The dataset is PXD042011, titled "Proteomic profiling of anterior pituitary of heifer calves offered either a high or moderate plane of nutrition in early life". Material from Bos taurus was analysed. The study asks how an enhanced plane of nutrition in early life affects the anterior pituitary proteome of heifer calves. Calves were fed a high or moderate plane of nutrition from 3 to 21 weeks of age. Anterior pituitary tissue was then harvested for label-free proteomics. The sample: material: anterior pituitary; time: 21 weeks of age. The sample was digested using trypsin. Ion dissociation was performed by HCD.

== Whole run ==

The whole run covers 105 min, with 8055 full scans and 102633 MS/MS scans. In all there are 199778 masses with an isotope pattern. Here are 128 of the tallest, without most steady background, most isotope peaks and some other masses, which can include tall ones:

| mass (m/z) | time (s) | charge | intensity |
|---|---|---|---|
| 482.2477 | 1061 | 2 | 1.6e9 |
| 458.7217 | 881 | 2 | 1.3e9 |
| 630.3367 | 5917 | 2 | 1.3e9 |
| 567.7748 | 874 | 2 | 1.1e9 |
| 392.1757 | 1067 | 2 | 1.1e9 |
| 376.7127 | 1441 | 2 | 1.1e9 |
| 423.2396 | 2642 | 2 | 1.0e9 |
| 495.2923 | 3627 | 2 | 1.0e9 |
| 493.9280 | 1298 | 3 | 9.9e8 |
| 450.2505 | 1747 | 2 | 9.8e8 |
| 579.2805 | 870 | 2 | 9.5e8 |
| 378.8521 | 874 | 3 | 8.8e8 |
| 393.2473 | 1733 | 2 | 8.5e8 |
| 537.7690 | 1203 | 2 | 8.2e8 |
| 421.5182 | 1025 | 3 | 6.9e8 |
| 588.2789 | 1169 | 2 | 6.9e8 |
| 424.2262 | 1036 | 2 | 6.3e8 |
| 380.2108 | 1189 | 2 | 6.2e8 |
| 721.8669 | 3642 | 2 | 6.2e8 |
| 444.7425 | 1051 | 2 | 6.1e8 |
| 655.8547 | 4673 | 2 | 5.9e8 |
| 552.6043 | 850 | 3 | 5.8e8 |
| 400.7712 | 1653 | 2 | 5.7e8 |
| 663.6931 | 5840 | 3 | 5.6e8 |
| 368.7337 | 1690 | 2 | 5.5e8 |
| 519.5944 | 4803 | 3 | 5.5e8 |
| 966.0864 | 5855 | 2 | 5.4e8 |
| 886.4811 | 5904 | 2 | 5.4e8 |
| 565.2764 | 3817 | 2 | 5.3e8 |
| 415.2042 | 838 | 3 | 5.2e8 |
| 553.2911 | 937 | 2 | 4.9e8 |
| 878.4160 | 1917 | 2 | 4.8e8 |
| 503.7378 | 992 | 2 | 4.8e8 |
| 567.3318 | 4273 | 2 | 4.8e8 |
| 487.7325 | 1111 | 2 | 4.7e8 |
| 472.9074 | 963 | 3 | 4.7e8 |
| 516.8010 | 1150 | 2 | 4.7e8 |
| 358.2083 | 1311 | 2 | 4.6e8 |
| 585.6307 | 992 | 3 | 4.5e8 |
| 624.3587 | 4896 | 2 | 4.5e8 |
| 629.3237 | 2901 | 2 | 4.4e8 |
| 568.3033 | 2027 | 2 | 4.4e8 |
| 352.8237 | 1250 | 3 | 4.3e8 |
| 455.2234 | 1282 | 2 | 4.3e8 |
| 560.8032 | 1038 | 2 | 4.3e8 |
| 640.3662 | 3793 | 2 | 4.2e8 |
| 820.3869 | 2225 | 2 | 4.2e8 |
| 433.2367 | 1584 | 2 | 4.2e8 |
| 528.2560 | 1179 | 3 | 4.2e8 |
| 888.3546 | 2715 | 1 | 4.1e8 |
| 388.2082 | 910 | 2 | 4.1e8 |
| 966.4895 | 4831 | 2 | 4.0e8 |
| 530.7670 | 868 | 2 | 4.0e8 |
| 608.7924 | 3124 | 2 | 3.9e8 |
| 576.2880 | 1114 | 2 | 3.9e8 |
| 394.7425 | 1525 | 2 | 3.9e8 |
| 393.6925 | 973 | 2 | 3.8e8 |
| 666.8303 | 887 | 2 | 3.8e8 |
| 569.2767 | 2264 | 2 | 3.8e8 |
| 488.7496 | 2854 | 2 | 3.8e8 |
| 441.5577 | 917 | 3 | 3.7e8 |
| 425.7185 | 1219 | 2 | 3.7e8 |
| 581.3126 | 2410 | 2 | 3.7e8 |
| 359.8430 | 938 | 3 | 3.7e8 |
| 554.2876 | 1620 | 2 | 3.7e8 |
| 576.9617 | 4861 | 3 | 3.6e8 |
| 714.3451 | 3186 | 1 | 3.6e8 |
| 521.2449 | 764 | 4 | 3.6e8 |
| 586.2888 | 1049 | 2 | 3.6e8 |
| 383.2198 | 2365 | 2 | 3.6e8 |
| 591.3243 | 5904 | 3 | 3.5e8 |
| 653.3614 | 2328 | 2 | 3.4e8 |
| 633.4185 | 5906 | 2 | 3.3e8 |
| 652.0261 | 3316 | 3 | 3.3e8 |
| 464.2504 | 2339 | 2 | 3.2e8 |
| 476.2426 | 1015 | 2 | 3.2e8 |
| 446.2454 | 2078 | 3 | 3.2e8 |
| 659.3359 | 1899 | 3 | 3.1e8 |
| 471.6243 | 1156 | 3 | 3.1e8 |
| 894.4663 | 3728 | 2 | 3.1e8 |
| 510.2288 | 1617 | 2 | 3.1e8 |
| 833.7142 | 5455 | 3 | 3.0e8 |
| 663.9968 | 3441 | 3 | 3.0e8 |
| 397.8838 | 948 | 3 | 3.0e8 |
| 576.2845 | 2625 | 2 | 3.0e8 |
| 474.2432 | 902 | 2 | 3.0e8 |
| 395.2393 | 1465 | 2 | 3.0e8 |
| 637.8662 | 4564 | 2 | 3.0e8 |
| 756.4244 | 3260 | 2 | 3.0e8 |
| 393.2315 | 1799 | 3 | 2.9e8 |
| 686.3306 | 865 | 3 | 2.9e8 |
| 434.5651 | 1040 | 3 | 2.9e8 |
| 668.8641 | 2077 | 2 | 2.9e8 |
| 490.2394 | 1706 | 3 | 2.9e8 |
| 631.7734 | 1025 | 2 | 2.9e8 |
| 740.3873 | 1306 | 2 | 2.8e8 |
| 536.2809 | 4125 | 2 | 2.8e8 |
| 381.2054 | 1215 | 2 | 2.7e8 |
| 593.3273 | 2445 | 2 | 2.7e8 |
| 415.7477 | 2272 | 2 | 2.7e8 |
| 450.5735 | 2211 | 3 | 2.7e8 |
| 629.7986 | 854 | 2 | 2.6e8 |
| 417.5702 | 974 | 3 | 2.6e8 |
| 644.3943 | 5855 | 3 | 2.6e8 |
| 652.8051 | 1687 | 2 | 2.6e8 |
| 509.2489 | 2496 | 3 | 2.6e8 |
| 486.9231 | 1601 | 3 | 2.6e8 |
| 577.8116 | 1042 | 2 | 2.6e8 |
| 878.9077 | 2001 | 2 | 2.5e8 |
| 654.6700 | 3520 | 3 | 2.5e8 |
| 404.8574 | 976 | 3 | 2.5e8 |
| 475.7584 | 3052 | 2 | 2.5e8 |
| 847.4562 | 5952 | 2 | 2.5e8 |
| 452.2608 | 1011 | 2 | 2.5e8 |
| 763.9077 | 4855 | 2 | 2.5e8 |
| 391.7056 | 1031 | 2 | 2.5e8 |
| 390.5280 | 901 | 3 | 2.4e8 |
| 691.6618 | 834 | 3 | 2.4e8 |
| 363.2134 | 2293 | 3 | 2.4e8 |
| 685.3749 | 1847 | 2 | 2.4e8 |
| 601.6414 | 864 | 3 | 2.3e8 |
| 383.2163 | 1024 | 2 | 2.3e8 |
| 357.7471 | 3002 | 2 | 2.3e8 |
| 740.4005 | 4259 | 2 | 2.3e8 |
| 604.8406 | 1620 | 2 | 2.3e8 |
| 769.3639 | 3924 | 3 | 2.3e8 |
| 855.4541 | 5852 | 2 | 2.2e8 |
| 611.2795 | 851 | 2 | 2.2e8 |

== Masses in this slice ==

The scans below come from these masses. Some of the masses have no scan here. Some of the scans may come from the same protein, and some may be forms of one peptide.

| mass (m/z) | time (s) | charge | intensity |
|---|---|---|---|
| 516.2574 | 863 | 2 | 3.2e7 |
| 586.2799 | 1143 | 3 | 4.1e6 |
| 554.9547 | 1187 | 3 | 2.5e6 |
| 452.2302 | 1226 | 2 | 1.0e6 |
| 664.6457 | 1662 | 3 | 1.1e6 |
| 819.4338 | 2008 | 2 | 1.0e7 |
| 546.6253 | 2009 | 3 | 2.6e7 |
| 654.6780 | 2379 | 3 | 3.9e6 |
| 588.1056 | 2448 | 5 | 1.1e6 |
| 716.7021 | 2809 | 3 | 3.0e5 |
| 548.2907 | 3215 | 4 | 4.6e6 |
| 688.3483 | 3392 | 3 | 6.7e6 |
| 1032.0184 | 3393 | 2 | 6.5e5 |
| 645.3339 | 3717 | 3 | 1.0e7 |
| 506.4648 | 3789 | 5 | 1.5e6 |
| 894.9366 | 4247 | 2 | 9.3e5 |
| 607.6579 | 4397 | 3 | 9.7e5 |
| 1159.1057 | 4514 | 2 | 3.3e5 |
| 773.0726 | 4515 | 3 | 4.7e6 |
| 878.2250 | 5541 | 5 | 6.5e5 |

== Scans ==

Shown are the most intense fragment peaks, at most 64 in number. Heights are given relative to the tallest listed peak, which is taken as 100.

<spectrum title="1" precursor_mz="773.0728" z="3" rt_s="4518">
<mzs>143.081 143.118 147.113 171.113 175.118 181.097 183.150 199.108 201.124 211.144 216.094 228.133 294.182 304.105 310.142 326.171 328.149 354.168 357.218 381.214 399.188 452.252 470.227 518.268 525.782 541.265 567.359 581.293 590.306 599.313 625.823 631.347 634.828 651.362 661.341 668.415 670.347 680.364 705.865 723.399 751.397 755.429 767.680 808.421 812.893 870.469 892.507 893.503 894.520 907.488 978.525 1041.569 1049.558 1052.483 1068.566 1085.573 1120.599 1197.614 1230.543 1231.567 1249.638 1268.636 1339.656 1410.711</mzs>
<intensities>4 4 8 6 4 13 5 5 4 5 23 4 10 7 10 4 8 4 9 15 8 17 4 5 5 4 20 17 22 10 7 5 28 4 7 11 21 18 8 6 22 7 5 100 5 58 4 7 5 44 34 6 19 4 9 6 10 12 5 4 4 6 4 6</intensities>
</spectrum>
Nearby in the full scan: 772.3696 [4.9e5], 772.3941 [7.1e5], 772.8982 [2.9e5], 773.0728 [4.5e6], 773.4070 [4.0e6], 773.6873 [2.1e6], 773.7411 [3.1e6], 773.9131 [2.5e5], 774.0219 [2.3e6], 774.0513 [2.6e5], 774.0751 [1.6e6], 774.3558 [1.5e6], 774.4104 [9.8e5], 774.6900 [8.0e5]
Matches: {"RLSPITSDPTEAAAVGAVEASFK": 0.99}
From: Pyruvate kinase (PKM2, Q3ZC87)
Interpreted peaks:
808.421 y8
870.469 b8
907.488 y9
978.525 y10
634.828 b12++
751.397 y7
590.306 b11-H2O++
670.347 b13++
567.359 b5
1049.558 y11
680.364 y6
581.293 y5
452.252 y4
381.214 y3
181.097 int PT-H2O
1197.614 b11
668.415 b6
294.182 y2
599.313 b11++
310.142 int PTE-H2O
1120.599 y12
357.218 b3
1068.566 b10
147.113 y1
328.149 int PTE
399.188 int PTEA
705.865 b14++
625.823 b12-H2O++
755.429 b7
661.341 b13-H2O++
1410.711 b14
171.113 int AV
1268.636 b12
199.108 int PT
525.782 b10-H2O++
211.144 int PI
183.150 int PI-CO
541.265 int PTEAAA
470.227 int PTEAA
143.081 int AA
143.118 int AV-CO
1249.638 y13
201.124 int LS
228.133 int AVG

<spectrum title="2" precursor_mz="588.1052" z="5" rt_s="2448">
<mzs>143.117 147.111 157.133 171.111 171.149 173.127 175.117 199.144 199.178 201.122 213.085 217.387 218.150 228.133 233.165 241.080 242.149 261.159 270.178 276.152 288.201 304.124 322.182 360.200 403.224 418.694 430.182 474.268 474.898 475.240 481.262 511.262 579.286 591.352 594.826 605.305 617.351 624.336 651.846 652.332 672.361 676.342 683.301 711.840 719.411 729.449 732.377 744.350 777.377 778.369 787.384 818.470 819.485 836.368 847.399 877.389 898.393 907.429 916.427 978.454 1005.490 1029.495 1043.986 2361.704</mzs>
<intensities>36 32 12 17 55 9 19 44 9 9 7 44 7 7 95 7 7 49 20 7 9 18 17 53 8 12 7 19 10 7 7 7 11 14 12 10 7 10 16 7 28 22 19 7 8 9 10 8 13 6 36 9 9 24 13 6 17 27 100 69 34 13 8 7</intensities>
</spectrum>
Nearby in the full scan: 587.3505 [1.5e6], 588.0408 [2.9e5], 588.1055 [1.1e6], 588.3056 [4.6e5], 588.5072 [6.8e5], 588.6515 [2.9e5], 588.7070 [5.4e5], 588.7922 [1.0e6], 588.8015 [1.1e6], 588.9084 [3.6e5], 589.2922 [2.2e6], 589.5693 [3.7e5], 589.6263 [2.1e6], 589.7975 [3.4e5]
Matches: {"LAHLGVQVKGEDEEENNLEVRETSIK": 0.90}
From: Dolichyl-diphosphooligosaccharide--protein glycosyltransferase subunit 1 (RPN1, A0AAA9TFB6)
Interpreted peaks:
787.384 b21+++
147.111 y1
322.182 b3
651.846 y11++
591.352 b6
157.133 a2
594.826 y10++
624.336 b12++
818.470 b8
719.411 b7
1043.986 b19-H2O++
481.262 y8++

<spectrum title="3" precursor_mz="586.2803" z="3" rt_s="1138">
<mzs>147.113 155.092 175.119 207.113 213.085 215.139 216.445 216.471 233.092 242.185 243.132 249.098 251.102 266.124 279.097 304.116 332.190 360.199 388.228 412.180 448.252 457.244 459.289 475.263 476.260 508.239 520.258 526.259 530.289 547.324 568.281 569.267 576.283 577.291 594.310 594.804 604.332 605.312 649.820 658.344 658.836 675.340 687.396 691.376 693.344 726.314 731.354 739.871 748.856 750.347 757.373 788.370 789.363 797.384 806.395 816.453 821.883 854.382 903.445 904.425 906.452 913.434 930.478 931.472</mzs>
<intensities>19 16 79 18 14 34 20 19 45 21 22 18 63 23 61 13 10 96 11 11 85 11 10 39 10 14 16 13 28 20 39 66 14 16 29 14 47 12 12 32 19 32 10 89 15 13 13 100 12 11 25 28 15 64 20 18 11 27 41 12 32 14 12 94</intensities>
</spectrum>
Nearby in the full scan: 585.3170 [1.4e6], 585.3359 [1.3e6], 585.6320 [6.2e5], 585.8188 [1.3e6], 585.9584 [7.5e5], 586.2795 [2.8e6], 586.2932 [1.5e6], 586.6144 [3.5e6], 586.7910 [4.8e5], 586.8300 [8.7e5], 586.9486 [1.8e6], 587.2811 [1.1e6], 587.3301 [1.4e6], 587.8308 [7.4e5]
Matches: {"YDYQRQPDSGVSSVR": 0.99}
From: Dolichyl-diphosphooligosaccharide--protein glycosyltransferase subunit 1 (RPN1, A0AAA9TFB6)
Interpreted peaks:
739.871 y13++
691.376 y7
448.252 y4
175.119 y1
797.384 y14++
251.102 a2
279.097 b2
604.332 y6
903.445 y9
658.344 y12++
594.310 y11++
530.289 y5-NH3
788.370 y14-H2O++
854.382 b6
806.395 y8
547.324 y5
789.363 y8-NH3
213.085 int PD
726.314 b5
731.354 y13-NH3++
649.820 y12-NH3++

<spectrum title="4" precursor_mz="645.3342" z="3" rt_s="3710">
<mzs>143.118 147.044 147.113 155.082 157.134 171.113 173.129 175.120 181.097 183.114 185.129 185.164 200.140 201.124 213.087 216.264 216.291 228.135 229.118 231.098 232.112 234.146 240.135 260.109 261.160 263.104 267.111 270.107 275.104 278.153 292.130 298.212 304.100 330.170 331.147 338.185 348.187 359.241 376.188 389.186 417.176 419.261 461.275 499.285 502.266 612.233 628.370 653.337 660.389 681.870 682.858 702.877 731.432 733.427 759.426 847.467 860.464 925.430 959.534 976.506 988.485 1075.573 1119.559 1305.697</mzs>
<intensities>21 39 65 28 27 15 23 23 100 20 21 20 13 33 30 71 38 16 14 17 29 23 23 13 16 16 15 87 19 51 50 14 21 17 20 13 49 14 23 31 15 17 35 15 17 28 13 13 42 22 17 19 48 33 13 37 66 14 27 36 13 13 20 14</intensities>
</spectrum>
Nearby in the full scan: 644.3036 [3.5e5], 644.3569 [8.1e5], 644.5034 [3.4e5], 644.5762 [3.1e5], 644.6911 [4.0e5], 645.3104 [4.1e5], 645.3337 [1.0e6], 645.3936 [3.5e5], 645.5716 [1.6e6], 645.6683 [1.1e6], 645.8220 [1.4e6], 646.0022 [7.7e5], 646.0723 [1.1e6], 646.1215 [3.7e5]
Matches: {"GPDFLVTEVENGGSLGSKK": 0.99}
From: Pyruvate kinase (PKM2, Q3ZC87)
Interpreted peaks:
270.107 b3
147.113 y1
847.467 y9
976.506 y10
461.275 int FLVT
733.427 y8
155.082 b2
376.188 int DFL
702.877 y14++
419.261 y4
417.176 b4
1075.573 y11
653.337 y13++
759.426 y15++
Probably mixed in: AVC(cam)VEAGMIALR (2+, m/z 645.34): b2 171.113, y1 175.120, b3 331.147, y3 359.241, y6 660.389, y8 860.464, y9 959.534, y10 1119.559

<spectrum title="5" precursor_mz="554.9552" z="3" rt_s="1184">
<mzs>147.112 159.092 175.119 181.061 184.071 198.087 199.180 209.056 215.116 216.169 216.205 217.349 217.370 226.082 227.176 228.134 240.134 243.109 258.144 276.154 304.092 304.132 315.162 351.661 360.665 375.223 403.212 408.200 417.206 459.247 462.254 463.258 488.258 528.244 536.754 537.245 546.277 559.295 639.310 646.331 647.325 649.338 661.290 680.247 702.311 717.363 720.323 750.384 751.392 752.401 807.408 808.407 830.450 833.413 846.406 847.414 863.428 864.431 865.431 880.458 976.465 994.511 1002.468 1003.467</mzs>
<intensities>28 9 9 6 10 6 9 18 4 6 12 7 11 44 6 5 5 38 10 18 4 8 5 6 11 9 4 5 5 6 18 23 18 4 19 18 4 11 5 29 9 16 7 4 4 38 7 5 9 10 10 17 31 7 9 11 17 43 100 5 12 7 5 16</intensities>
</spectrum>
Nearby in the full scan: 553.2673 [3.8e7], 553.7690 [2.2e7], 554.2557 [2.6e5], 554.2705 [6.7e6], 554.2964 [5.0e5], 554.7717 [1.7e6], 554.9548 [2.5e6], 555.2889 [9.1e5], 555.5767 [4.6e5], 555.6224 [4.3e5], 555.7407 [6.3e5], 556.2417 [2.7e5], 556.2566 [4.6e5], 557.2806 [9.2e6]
Matches: {"HALHC(cam)TILASAGQQR": 0.99}
From: COP9 signalosome complex subunit 4 (COPS4, Q3SZA0)
Interpreted peaks:
717.363 y7
830.450 y8
646.331 y6
463.258 y9-H2O++
488.258 y4
559.295 y5
360.665 b6++
175.119 y1
720.323 b6
833.413 b7
351.661 b6-H2O++
459.247 b4
417.206 b7++
408.200 b7-H2O++
702.311 b6-H2O

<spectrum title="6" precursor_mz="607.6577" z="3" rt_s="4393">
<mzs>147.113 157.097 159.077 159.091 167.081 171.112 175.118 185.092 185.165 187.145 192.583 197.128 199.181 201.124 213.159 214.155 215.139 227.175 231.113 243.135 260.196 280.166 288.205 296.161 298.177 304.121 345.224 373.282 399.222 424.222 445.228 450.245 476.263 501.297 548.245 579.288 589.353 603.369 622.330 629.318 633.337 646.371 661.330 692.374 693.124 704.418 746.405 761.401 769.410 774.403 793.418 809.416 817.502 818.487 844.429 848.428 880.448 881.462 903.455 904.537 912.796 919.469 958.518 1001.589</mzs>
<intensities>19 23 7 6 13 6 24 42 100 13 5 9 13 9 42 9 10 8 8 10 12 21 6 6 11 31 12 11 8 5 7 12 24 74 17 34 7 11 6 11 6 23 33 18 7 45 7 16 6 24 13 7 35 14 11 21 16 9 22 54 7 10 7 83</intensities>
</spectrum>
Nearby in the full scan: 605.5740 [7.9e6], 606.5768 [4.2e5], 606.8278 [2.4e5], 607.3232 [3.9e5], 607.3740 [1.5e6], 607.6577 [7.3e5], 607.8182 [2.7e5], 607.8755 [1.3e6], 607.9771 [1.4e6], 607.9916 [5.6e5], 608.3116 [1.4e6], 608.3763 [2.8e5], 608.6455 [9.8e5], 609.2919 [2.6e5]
Matches: {"KFNEILEVSDGIMVAR": 0.90}
From: a variant or close relative of Pyruvate kinase (PKM2, Q3ZC87)
Interpreted peaks:
579.288 b10-H2O++
476.263 y4
175.118 y1
646.371 y6
848.428 y8
761.401 y7
345.224 y3
589.353 y5

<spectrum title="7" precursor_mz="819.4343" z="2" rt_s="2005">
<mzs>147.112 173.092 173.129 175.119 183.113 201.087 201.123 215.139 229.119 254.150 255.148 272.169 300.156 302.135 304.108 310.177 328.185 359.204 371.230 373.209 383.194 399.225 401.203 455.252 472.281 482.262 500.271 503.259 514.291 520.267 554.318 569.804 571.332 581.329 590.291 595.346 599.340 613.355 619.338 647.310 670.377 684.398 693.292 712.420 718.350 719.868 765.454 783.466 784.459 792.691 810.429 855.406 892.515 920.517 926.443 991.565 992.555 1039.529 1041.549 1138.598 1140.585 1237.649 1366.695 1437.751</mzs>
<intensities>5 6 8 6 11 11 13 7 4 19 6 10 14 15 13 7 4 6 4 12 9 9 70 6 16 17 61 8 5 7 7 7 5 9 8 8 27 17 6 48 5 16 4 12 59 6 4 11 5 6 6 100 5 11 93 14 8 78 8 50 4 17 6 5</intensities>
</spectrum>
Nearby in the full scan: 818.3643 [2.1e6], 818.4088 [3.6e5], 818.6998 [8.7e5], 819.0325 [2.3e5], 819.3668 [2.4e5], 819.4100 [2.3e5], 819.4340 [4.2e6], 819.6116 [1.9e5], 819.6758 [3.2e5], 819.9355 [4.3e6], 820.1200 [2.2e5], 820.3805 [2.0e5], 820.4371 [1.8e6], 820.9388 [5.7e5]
Matches: {"VTAEVVLAHAGSGSSPR": 0.99}
From: Dolichyl-diphosphooligosaccharide--protein glycosyltransferase subunit 1 (RPN1, A0AAA9TFB6)
Interpreted peaks:
855.406 y9
926.443 y10
1039.529 y11
401.203 b4
500.271 b5
718.350 y8
1138.598 y12
647.310 y7
599.340 b6
254.150 b3-H2O
482.262 b5-H2O
1237.649 y13
302.135 int TAE
991.565 b10
300.156 int AEV
201.123 b2
373.209 a4
712.420 b7
920.517 b9
201.087 int AE
783.466 b8
183.113 b2-H2O
272.169 y2
383.194 b4-H2O
581.329 b6-H2O
399.225 int AEVV
590.291 y6
173.129 a2
503.259 y5
569.804 y12++
310.177 int EVV-H2O
520.267 y11++
175.119 y1
619.338 y13++
173.092 int TA
359.204 y3
1366.695 b15
255.148 y2-NH3
810.429 precursor-H2O++
1437.751 y15
229.119 int EV
328.185 int EVV
765.454 b8-H2O

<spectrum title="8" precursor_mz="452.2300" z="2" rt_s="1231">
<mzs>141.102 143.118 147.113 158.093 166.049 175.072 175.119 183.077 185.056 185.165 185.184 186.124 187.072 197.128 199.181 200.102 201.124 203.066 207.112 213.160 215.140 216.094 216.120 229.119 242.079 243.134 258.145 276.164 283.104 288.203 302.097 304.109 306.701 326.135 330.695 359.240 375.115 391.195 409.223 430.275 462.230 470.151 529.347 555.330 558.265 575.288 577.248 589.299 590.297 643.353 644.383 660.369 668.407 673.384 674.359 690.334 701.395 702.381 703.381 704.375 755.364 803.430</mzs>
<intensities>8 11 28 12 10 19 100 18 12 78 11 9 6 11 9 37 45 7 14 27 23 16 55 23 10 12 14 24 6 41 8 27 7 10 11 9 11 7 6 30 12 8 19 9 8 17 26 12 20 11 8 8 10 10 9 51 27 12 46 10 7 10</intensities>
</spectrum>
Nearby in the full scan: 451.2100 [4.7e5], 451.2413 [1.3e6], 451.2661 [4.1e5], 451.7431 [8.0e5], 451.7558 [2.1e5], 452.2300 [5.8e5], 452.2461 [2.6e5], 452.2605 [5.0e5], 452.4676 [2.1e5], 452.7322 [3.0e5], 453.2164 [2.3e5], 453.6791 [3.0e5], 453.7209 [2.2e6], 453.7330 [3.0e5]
Matches: {"DSGDVAALR": 0.99}
From: Signal transducer and activator of transcription 3 (STAT3, P61635)
Interpreted peaks:
175.119 y1
288.203 y2
430.275 y4
701.395 y7
175.072 a2
529.347 y5
185.056 b2-H2O
158.093 y1-NH3
375.115 b4
242.079 b3-H2O
359.240 y3
203.066 b2

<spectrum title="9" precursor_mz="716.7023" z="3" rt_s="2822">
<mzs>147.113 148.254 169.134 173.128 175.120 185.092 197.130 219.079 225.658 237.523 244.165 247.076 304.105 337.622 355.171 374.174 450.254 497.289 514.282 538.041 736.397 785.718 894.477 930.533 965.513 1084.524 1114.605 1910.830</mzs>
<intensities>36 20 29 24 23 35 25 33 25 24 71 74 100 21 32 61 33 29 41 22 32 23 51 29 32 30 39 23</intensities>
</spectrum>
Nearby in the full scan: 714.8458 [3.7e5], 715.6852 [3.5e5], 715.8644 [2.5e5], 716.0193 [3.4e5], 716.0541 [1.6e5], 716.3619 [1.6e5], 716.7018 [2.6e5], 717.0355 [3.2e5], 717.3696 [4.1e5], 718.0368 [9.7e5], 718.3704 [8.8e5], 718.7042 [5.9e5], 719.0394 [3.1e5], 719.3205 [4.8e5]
Matches: {"RGHVFEETQVAGTPM(ox)FVVK": 0.90}
From: Elongation factor 2 (EEF2, Q3SYU2)
Interpreted peaks:
894.477 y8
147.113 y1
450.254 b4
355.171 b6-NH3++
965.513 y9
736.397 y6
1084.524 b9
173.128 y3++

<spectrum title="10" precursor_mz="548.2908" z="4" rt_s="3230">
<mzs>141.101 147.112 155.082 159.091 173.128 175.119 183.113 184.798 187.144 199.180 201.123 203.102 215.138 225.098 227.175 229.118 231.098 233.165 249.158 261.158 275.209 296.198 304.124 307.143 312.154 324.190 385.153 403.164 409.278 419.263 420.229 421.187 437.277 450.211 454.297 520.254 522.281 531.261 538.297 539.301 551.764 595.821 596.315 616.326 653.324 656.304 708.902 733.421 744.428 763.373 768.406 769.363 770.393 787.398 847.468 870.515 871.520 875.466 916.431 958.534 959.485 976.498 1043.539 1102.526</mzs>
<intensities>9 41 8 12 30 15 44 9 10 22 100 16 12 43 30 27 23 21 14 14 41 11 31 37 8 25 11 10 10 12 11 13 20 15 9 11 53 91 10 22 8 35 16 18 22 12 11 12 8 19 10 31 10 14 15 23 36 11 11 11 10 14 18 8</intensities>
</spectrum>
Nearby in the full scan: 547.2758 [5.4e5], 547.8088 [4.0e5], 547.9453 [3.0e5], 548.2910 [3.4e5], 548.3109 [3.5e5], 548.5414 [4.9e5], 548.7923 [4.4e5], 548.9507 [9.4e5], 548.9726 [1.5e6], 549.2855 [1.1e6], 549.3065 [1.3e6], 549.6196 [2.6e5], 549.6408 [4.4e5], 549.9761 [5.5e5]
Against scan 4, the neutral mass is about 256.15 Da heavier. Shared peaks include scan 4's y1, y4, y8, y9, y10 and y13++.
Matches: {"QKGPDFLVTEVENGGSLGSKK": 0.90}
From: Pyruvate kinase (PKM2, Q3ZC87)
Interpreted peaks:
147.112 y1
275.209 y2
653.324 y13++
847.468 y9
976.498 y10
733.421 y8
656.304 b6-NH3
419.263 y4
768.406 b7-H2O
538.297 y11++
959.485 y10-NH3

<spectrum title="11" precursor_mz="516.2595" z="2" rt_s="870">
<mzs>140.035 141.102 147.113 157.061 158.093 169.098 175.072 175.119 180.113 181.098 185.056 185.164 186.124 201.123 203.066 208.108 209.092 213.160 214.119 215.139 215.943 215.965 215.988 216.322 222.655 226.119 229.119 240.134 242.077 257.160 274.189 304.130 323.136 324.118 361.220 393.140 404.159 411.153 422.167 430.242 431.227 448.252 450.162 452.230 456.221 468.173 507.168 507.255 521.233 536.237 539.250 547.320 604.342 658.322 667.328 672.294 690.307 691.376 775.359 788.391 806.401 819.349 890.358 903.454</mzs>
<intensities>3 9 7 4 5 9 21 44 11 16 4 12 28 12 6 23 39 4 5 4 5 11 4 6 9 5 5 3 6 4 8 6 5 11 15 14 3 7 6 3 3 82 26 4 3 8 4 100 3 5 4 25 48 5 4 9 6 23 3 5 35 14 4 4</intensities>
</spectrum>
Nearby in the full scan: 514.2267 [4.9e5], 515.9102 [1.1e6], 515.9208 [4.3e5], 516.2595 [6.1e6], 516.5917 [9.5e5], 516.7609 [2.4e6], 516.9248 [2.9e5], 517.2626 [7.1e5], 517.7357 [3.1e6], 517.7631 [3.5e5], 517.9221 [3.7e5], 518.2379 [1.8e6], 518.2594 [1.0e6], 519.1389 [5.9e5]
Relative to scan 3, this peptide measures about 725.31 Da lighter. The peaks in common include scan 3's y1, y4, y5, y6, y7, y8 and y9.
Matches: {"QPDSGVSSVR": 0.99}
From: Dolichyl-diphosphooligosaccharide--protein glycosyltransferase subunit 1 (RPN1, A0AAA9TFB6)
Interpreted peaks:
507.255 precursor-H2O++
448.252 y4
604.342 y6
175.119 y1
209.092 b2-NH3
806.401 y8
547.320 y5
691.376 y7
208.108 b2-H2O
175.072 int SS
361.220 y3
324.118 b3-NH3
468.173 b5-NH3
274.189 y2
411.153 b4-NH3
203.066 int DS
323.136 b3-H2O
226.119 b2
158.093 y1-NH3
788.391 y8-H2O
185.056 int DS-H2O
157.061 int SS-H2O
452.230 y9++
903.454 y9
257.160 y2-NH3
430.242 y4-H2O
431.227 y4-NH3

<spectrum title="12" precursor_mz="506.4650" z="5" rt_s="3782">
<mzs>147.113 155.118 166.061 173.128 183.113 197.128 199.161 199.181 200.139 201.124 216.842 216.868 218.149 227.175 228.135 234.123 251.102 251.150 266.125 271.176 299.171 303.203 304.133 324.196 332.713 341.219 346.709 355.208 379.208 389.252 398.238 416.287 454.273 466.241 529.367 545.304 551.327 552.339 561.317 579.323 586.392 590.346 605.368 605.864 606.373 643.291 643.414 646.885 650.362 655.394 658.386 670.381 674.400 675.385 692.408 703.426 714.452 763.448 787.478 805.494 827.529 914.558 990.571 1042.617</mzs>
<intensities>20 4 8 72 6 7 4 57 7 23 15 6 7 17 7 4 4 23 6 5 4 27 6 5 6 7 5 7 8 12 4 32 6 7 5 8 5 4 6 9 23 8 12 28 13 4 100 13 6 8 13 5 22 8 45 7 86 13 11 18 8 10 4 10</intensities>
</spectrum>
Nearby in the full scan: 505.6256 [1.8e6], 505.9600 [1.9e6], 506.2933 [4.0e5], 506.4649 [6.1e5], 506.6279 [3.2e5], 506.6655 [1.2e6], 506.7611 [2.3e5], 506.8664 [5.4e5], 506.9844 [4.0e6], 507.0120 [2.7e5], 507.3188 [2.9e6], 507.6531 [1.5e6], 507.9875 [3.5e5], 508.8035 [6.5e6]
Matches: {"GPDELHYTYLDTFGRPVIVAHK": 0.60}
From: Dolichyl-diphosphooligosaccharide--protein glycosyltransferase subunit 1 (RPN1, A0AAA9TFB6), if the peptide is right
Interpreted peaks:
147.113 y1
355.208 y3
454.273 y4
670.381 y12++
Probably mixed in: LLIHQSLAGGIIGVK (3+, m/z 506.98): b2 227.175, y3 303.203, y4 416.287, y5 529.367, y6 586.392, y7 643.414, b6 692.408, y8 714.452, b7 805.494, y9 827.529, b10 990.571

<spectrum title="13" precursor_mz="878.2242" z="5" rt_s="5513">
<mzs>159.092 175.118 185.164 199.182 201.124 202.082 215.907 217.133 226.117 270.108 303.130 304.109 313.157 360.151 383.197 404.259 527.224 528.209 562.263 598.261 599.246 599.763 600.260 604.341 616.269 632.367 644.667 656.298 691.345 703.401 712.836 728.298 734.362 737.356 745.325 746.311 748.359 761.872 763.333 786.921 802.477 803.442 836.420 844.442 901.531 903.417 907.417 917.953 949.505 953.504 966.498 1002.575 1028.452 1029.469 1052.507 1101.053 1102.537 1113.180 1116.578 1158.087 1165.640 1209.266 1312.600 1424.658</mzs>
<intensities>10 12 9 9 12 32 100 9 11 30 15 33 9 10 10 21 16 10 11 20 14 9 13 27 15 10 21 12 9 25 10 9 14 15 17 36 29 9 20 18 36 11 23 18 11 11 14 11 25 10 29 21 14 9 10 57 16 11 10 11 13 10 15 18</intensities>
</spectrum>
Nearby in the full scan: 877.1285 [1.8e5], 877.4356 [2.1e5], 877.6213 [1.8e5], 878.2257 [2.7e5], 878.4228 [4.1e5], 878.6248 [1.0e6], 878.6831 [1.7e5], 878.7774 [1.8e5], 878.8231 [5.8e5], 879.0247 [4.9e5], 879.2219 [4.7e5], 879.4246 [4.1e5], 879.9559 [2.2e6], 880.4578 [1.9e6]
Matches: {"SNTGGQAFPQC(cam)VFDHWQILPGDPFDNTSRPSQVVAETRK": 0.90}
From: Elongation factor 2 (EEF2, Q3SYU2)
Interpreted peaks:
1101.053 y20++
746.311 b8-NH3
802.477 y7
202.082 b2
270.108 int PGD
966.498 y17++
604.341 y5
703.401 y6
644.667 y17+++
404.259 y3
598.261 b7-H2O
763.333 b8
844.442 y15++
786.921 y14++
745.325 b8-H2O
527.224 b6-H2O
303.130 b3
616.269 b7
599.246 b7-NH3
734.362 y20+++
1028.452 b18-H2O++
226.117 int PQ
159.092 immonium W
1052.507 y19++
528.209 b6-NH3
360.151 b4

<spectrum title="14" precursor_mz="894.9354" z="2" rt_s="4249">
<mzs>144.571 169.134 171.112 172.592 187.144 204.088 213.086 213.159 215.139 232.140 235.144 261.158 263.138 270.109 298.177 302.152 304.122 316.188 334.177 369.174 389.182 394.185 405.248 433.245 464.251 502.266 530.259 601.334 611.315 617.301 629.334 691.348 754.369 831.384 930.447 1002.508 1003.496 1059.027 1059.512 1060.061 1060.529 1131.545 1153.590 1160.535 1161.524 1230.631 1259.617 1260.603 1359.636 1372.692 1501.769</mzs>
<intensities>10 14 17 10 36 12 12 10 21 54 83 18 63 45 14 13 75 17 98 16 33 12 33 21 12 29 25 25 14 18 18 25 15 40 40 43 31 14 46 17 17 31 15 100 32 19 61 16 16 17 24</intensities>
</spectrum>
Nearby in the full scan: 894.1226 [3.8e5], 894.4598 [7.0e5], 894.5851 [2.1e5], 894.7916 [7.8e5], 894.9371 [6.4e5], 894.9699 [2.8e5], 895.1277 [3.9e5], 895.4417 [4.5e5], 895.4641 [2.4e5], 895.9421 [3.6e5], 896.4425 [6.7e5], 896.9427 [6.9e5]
Matches: {"GPDFLVTEVEN(-nh3)GGSLGSK": 0.35}
From: Pyruvate kinase (PKM2, Q3ZC87), if the peptide is right
Interpreted peaks:
1160.535 y12
1259.617 y13
1059.512 y11
270.109 b3
831.384 y9
930.447 y10
502.266 a5
530.259 b5
601.334 a6
1501.769 y15-H2O
629.334 b6
1372.692 y14
611.315 b6-H2O

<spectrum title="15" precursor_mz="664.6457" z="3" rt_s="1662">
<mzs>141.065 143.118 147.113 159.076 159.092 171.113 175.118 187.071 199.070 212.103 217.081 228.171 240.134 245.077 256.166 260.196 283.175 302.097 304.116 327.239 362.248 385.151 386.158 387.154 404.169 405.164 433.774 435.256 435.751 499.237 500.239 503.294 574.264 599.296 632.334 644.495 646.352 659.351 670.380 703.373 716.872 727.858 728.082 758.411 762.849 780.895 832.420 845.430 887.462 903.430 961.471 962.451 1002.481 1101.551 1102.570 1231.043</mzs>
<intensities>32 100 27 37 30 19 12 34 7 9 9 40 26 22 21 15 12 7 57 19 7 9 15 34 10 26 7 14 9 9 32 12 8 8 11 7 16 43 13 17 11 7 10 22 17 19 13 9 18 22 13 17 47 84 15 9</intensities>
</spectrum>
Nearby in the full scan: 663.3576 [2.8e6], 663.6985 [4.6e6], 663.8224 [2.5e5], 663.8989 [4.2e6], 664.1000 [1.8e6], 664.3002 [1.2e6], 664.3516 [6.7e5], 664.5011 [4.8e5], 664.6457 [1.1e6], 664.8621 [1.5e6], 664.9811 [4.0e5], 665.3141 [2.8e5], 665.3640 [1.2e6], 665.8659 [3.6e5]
Matches: {"GEDEEENNLEVRETSIK selected as M+1": 0.75}
From: Dolichyl-diphosphooligosaccharide--protein glycosyltransferase subunit 1 (RPN1, A0AAA9TFB6), if the peptide is right
Interpreted peaks:
159.076 a2
187.071 b2
147.113 y1
780.895 y13++
260.196 y2
302.097 b3

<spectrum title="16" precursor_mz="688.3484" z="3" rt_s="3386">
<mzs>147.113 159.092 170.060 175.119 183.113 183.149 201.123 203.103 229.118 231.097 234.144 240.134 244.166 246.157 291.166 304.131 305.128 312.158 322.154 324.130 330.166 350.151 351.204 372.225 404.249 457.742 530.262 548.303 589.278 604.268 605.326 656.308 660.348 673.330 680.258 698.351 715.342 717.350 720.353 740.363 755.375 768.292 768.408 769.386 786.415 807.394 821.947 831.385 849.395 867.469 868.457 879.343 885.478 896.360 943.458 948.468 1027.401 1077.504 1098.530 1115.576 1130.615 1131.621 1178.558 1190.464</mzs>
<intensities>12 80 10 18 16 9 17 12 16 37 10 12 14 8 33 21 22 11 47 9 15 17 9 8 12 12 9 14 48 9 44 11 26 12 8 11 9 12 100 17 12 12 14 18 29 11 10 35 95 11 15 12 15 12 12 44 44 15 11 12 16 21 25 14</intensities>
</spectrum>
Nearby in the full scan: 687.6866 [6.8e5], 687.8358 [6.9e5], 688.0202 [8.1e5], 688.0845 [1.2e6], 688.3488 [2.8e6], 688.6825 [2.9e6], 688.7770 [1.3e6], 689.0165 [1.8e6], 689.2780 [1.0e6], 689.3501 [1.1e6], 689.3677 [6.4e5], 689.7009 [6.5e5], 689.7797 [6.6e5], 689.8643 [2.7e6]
Relative to scan 10, this peptide measures about 127.11 Da lighter. Shared peaks include scan 10's y1. Moved by the same mass: that scan's y9 to 720.353 (y8 here), y10 to 849.395 (y9 here).
Matches: {"QKGPDFLVTEVEN(deam)GGSLGSK": 0.99}
From: Pyruvate kinase (PKM2, Q3ZC87)
Interpreted peaks:
720.353 y8
849.395 y9
605.326 y7
948.468 y10
231.097 int TE
831.385 y9-H2O
291.166 y3
786.415 b7
1178.558 y12
769.386 y15++
201.123 int VT
183.113 int VT-H2O
229.118 int EV
885.478 b8
330.166 int VTE
1077.504 y11
868.457 b8-NH3
548.303 y6
768.408 b7-H2O
673.330 b6
1115.576 b10
203.103 int TE-CO
147.113 y1
404.249 y4
240.134 b2-NH3
656.308 b6-NH3
312.158 int VTE-H2O
867.469 b8-H2O
234.144 y2

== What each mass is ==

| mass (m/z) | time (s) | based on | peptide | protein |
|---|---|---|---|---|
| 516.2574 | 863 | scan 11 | QPDSGVSSVR | RPN1 |
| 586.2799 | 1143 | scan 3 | YDYQRQPDSGVSSVR | RPN1 |
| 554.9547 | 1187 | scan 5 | HALHC(cam)TILASAGQQR | COPS4 |
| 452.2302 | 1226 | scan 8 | DSGDVAALR | STAT3 |
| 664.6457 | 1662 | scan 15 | GEDEEENNLEVRETSIK selected as M+1 (uncertain) | RPN1, if the peptide is right |
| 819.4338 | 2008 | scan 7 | VTAEVVLAHAGSGSSPR | RPN1 |
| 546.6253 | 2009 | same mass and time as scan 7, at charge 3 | VTAEVVLAHAGSGSSPR | RPN1 |
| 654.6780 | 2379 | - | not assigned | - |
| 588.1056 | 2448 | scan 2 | LAHLGVQVKGEDEEENNLEVRETSIK | RPN1 |
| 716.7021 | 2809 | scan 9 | RGHVFEETQVAGTPM(ox)FVVK | EEF2 |
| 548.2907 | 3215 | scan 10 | QKGPDFLVTEVENGGSLGSKK | PKM2 |
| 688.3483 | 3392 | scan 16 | QKGPDFLVTEVEN(deam)GGSLGSK | PKM2 |
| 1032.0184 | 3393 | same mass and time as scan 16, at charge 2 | QKGPDFLVTEVEN(deam)GGSLGSK | PKM2 |
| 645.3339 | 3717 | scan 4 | GPDFLVTEVENGGSLGSKK | PKM2 |
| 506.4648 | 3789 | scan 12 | GPDELHYTYLDTFGRPVIVAHK (uncertain) | RPN1, if the peptide is right |
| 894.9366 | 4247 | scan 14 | GPDFLVTEVEN(-nh3)GGSLGSK (only a guess) | PKM2, if the peptide is right |
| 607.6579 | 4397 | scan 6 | KFNEILEVSDGIMVAR | a variant or close relative of PKM2 |
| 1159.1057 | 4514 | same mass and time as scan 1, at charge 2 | RLSPITSDPTEAAAVGAVEASFK | PKM2 |
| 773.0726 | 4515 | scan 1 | RLSPITSDPTEAAAVGAVEASFK | PKM2 |
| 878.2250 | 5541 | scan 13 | SNTGGQAFPQC(cam)VFDHWQILPGDPFDNTSRPSQVVAETRK | EEF2 |

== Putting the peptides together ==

- Scans 1, 4, 6, 10 and 16: 5 peptides of Pyruvate kinase (PKM2, Q3ZC87) or of its close relatives. Scan 14 may belong here too.
- Scans 2, 3, 7 and 11: 4 peptides of Dolichyl-diphosphooligosaccharide--protein glycosyltransferase subunit 1 (RPN1, A0AAA9TFB6). These scans cover residues 144-160, 176-201 and 359-373 of its 702 residues. Scans 12 and 15 may belong here too.
- Scans 9 and 13: 2 peptides of Elongation factor 2 (EEF2, Q3SYU2). These scans cover residues 767-785 and 802-840 of its 858 residues.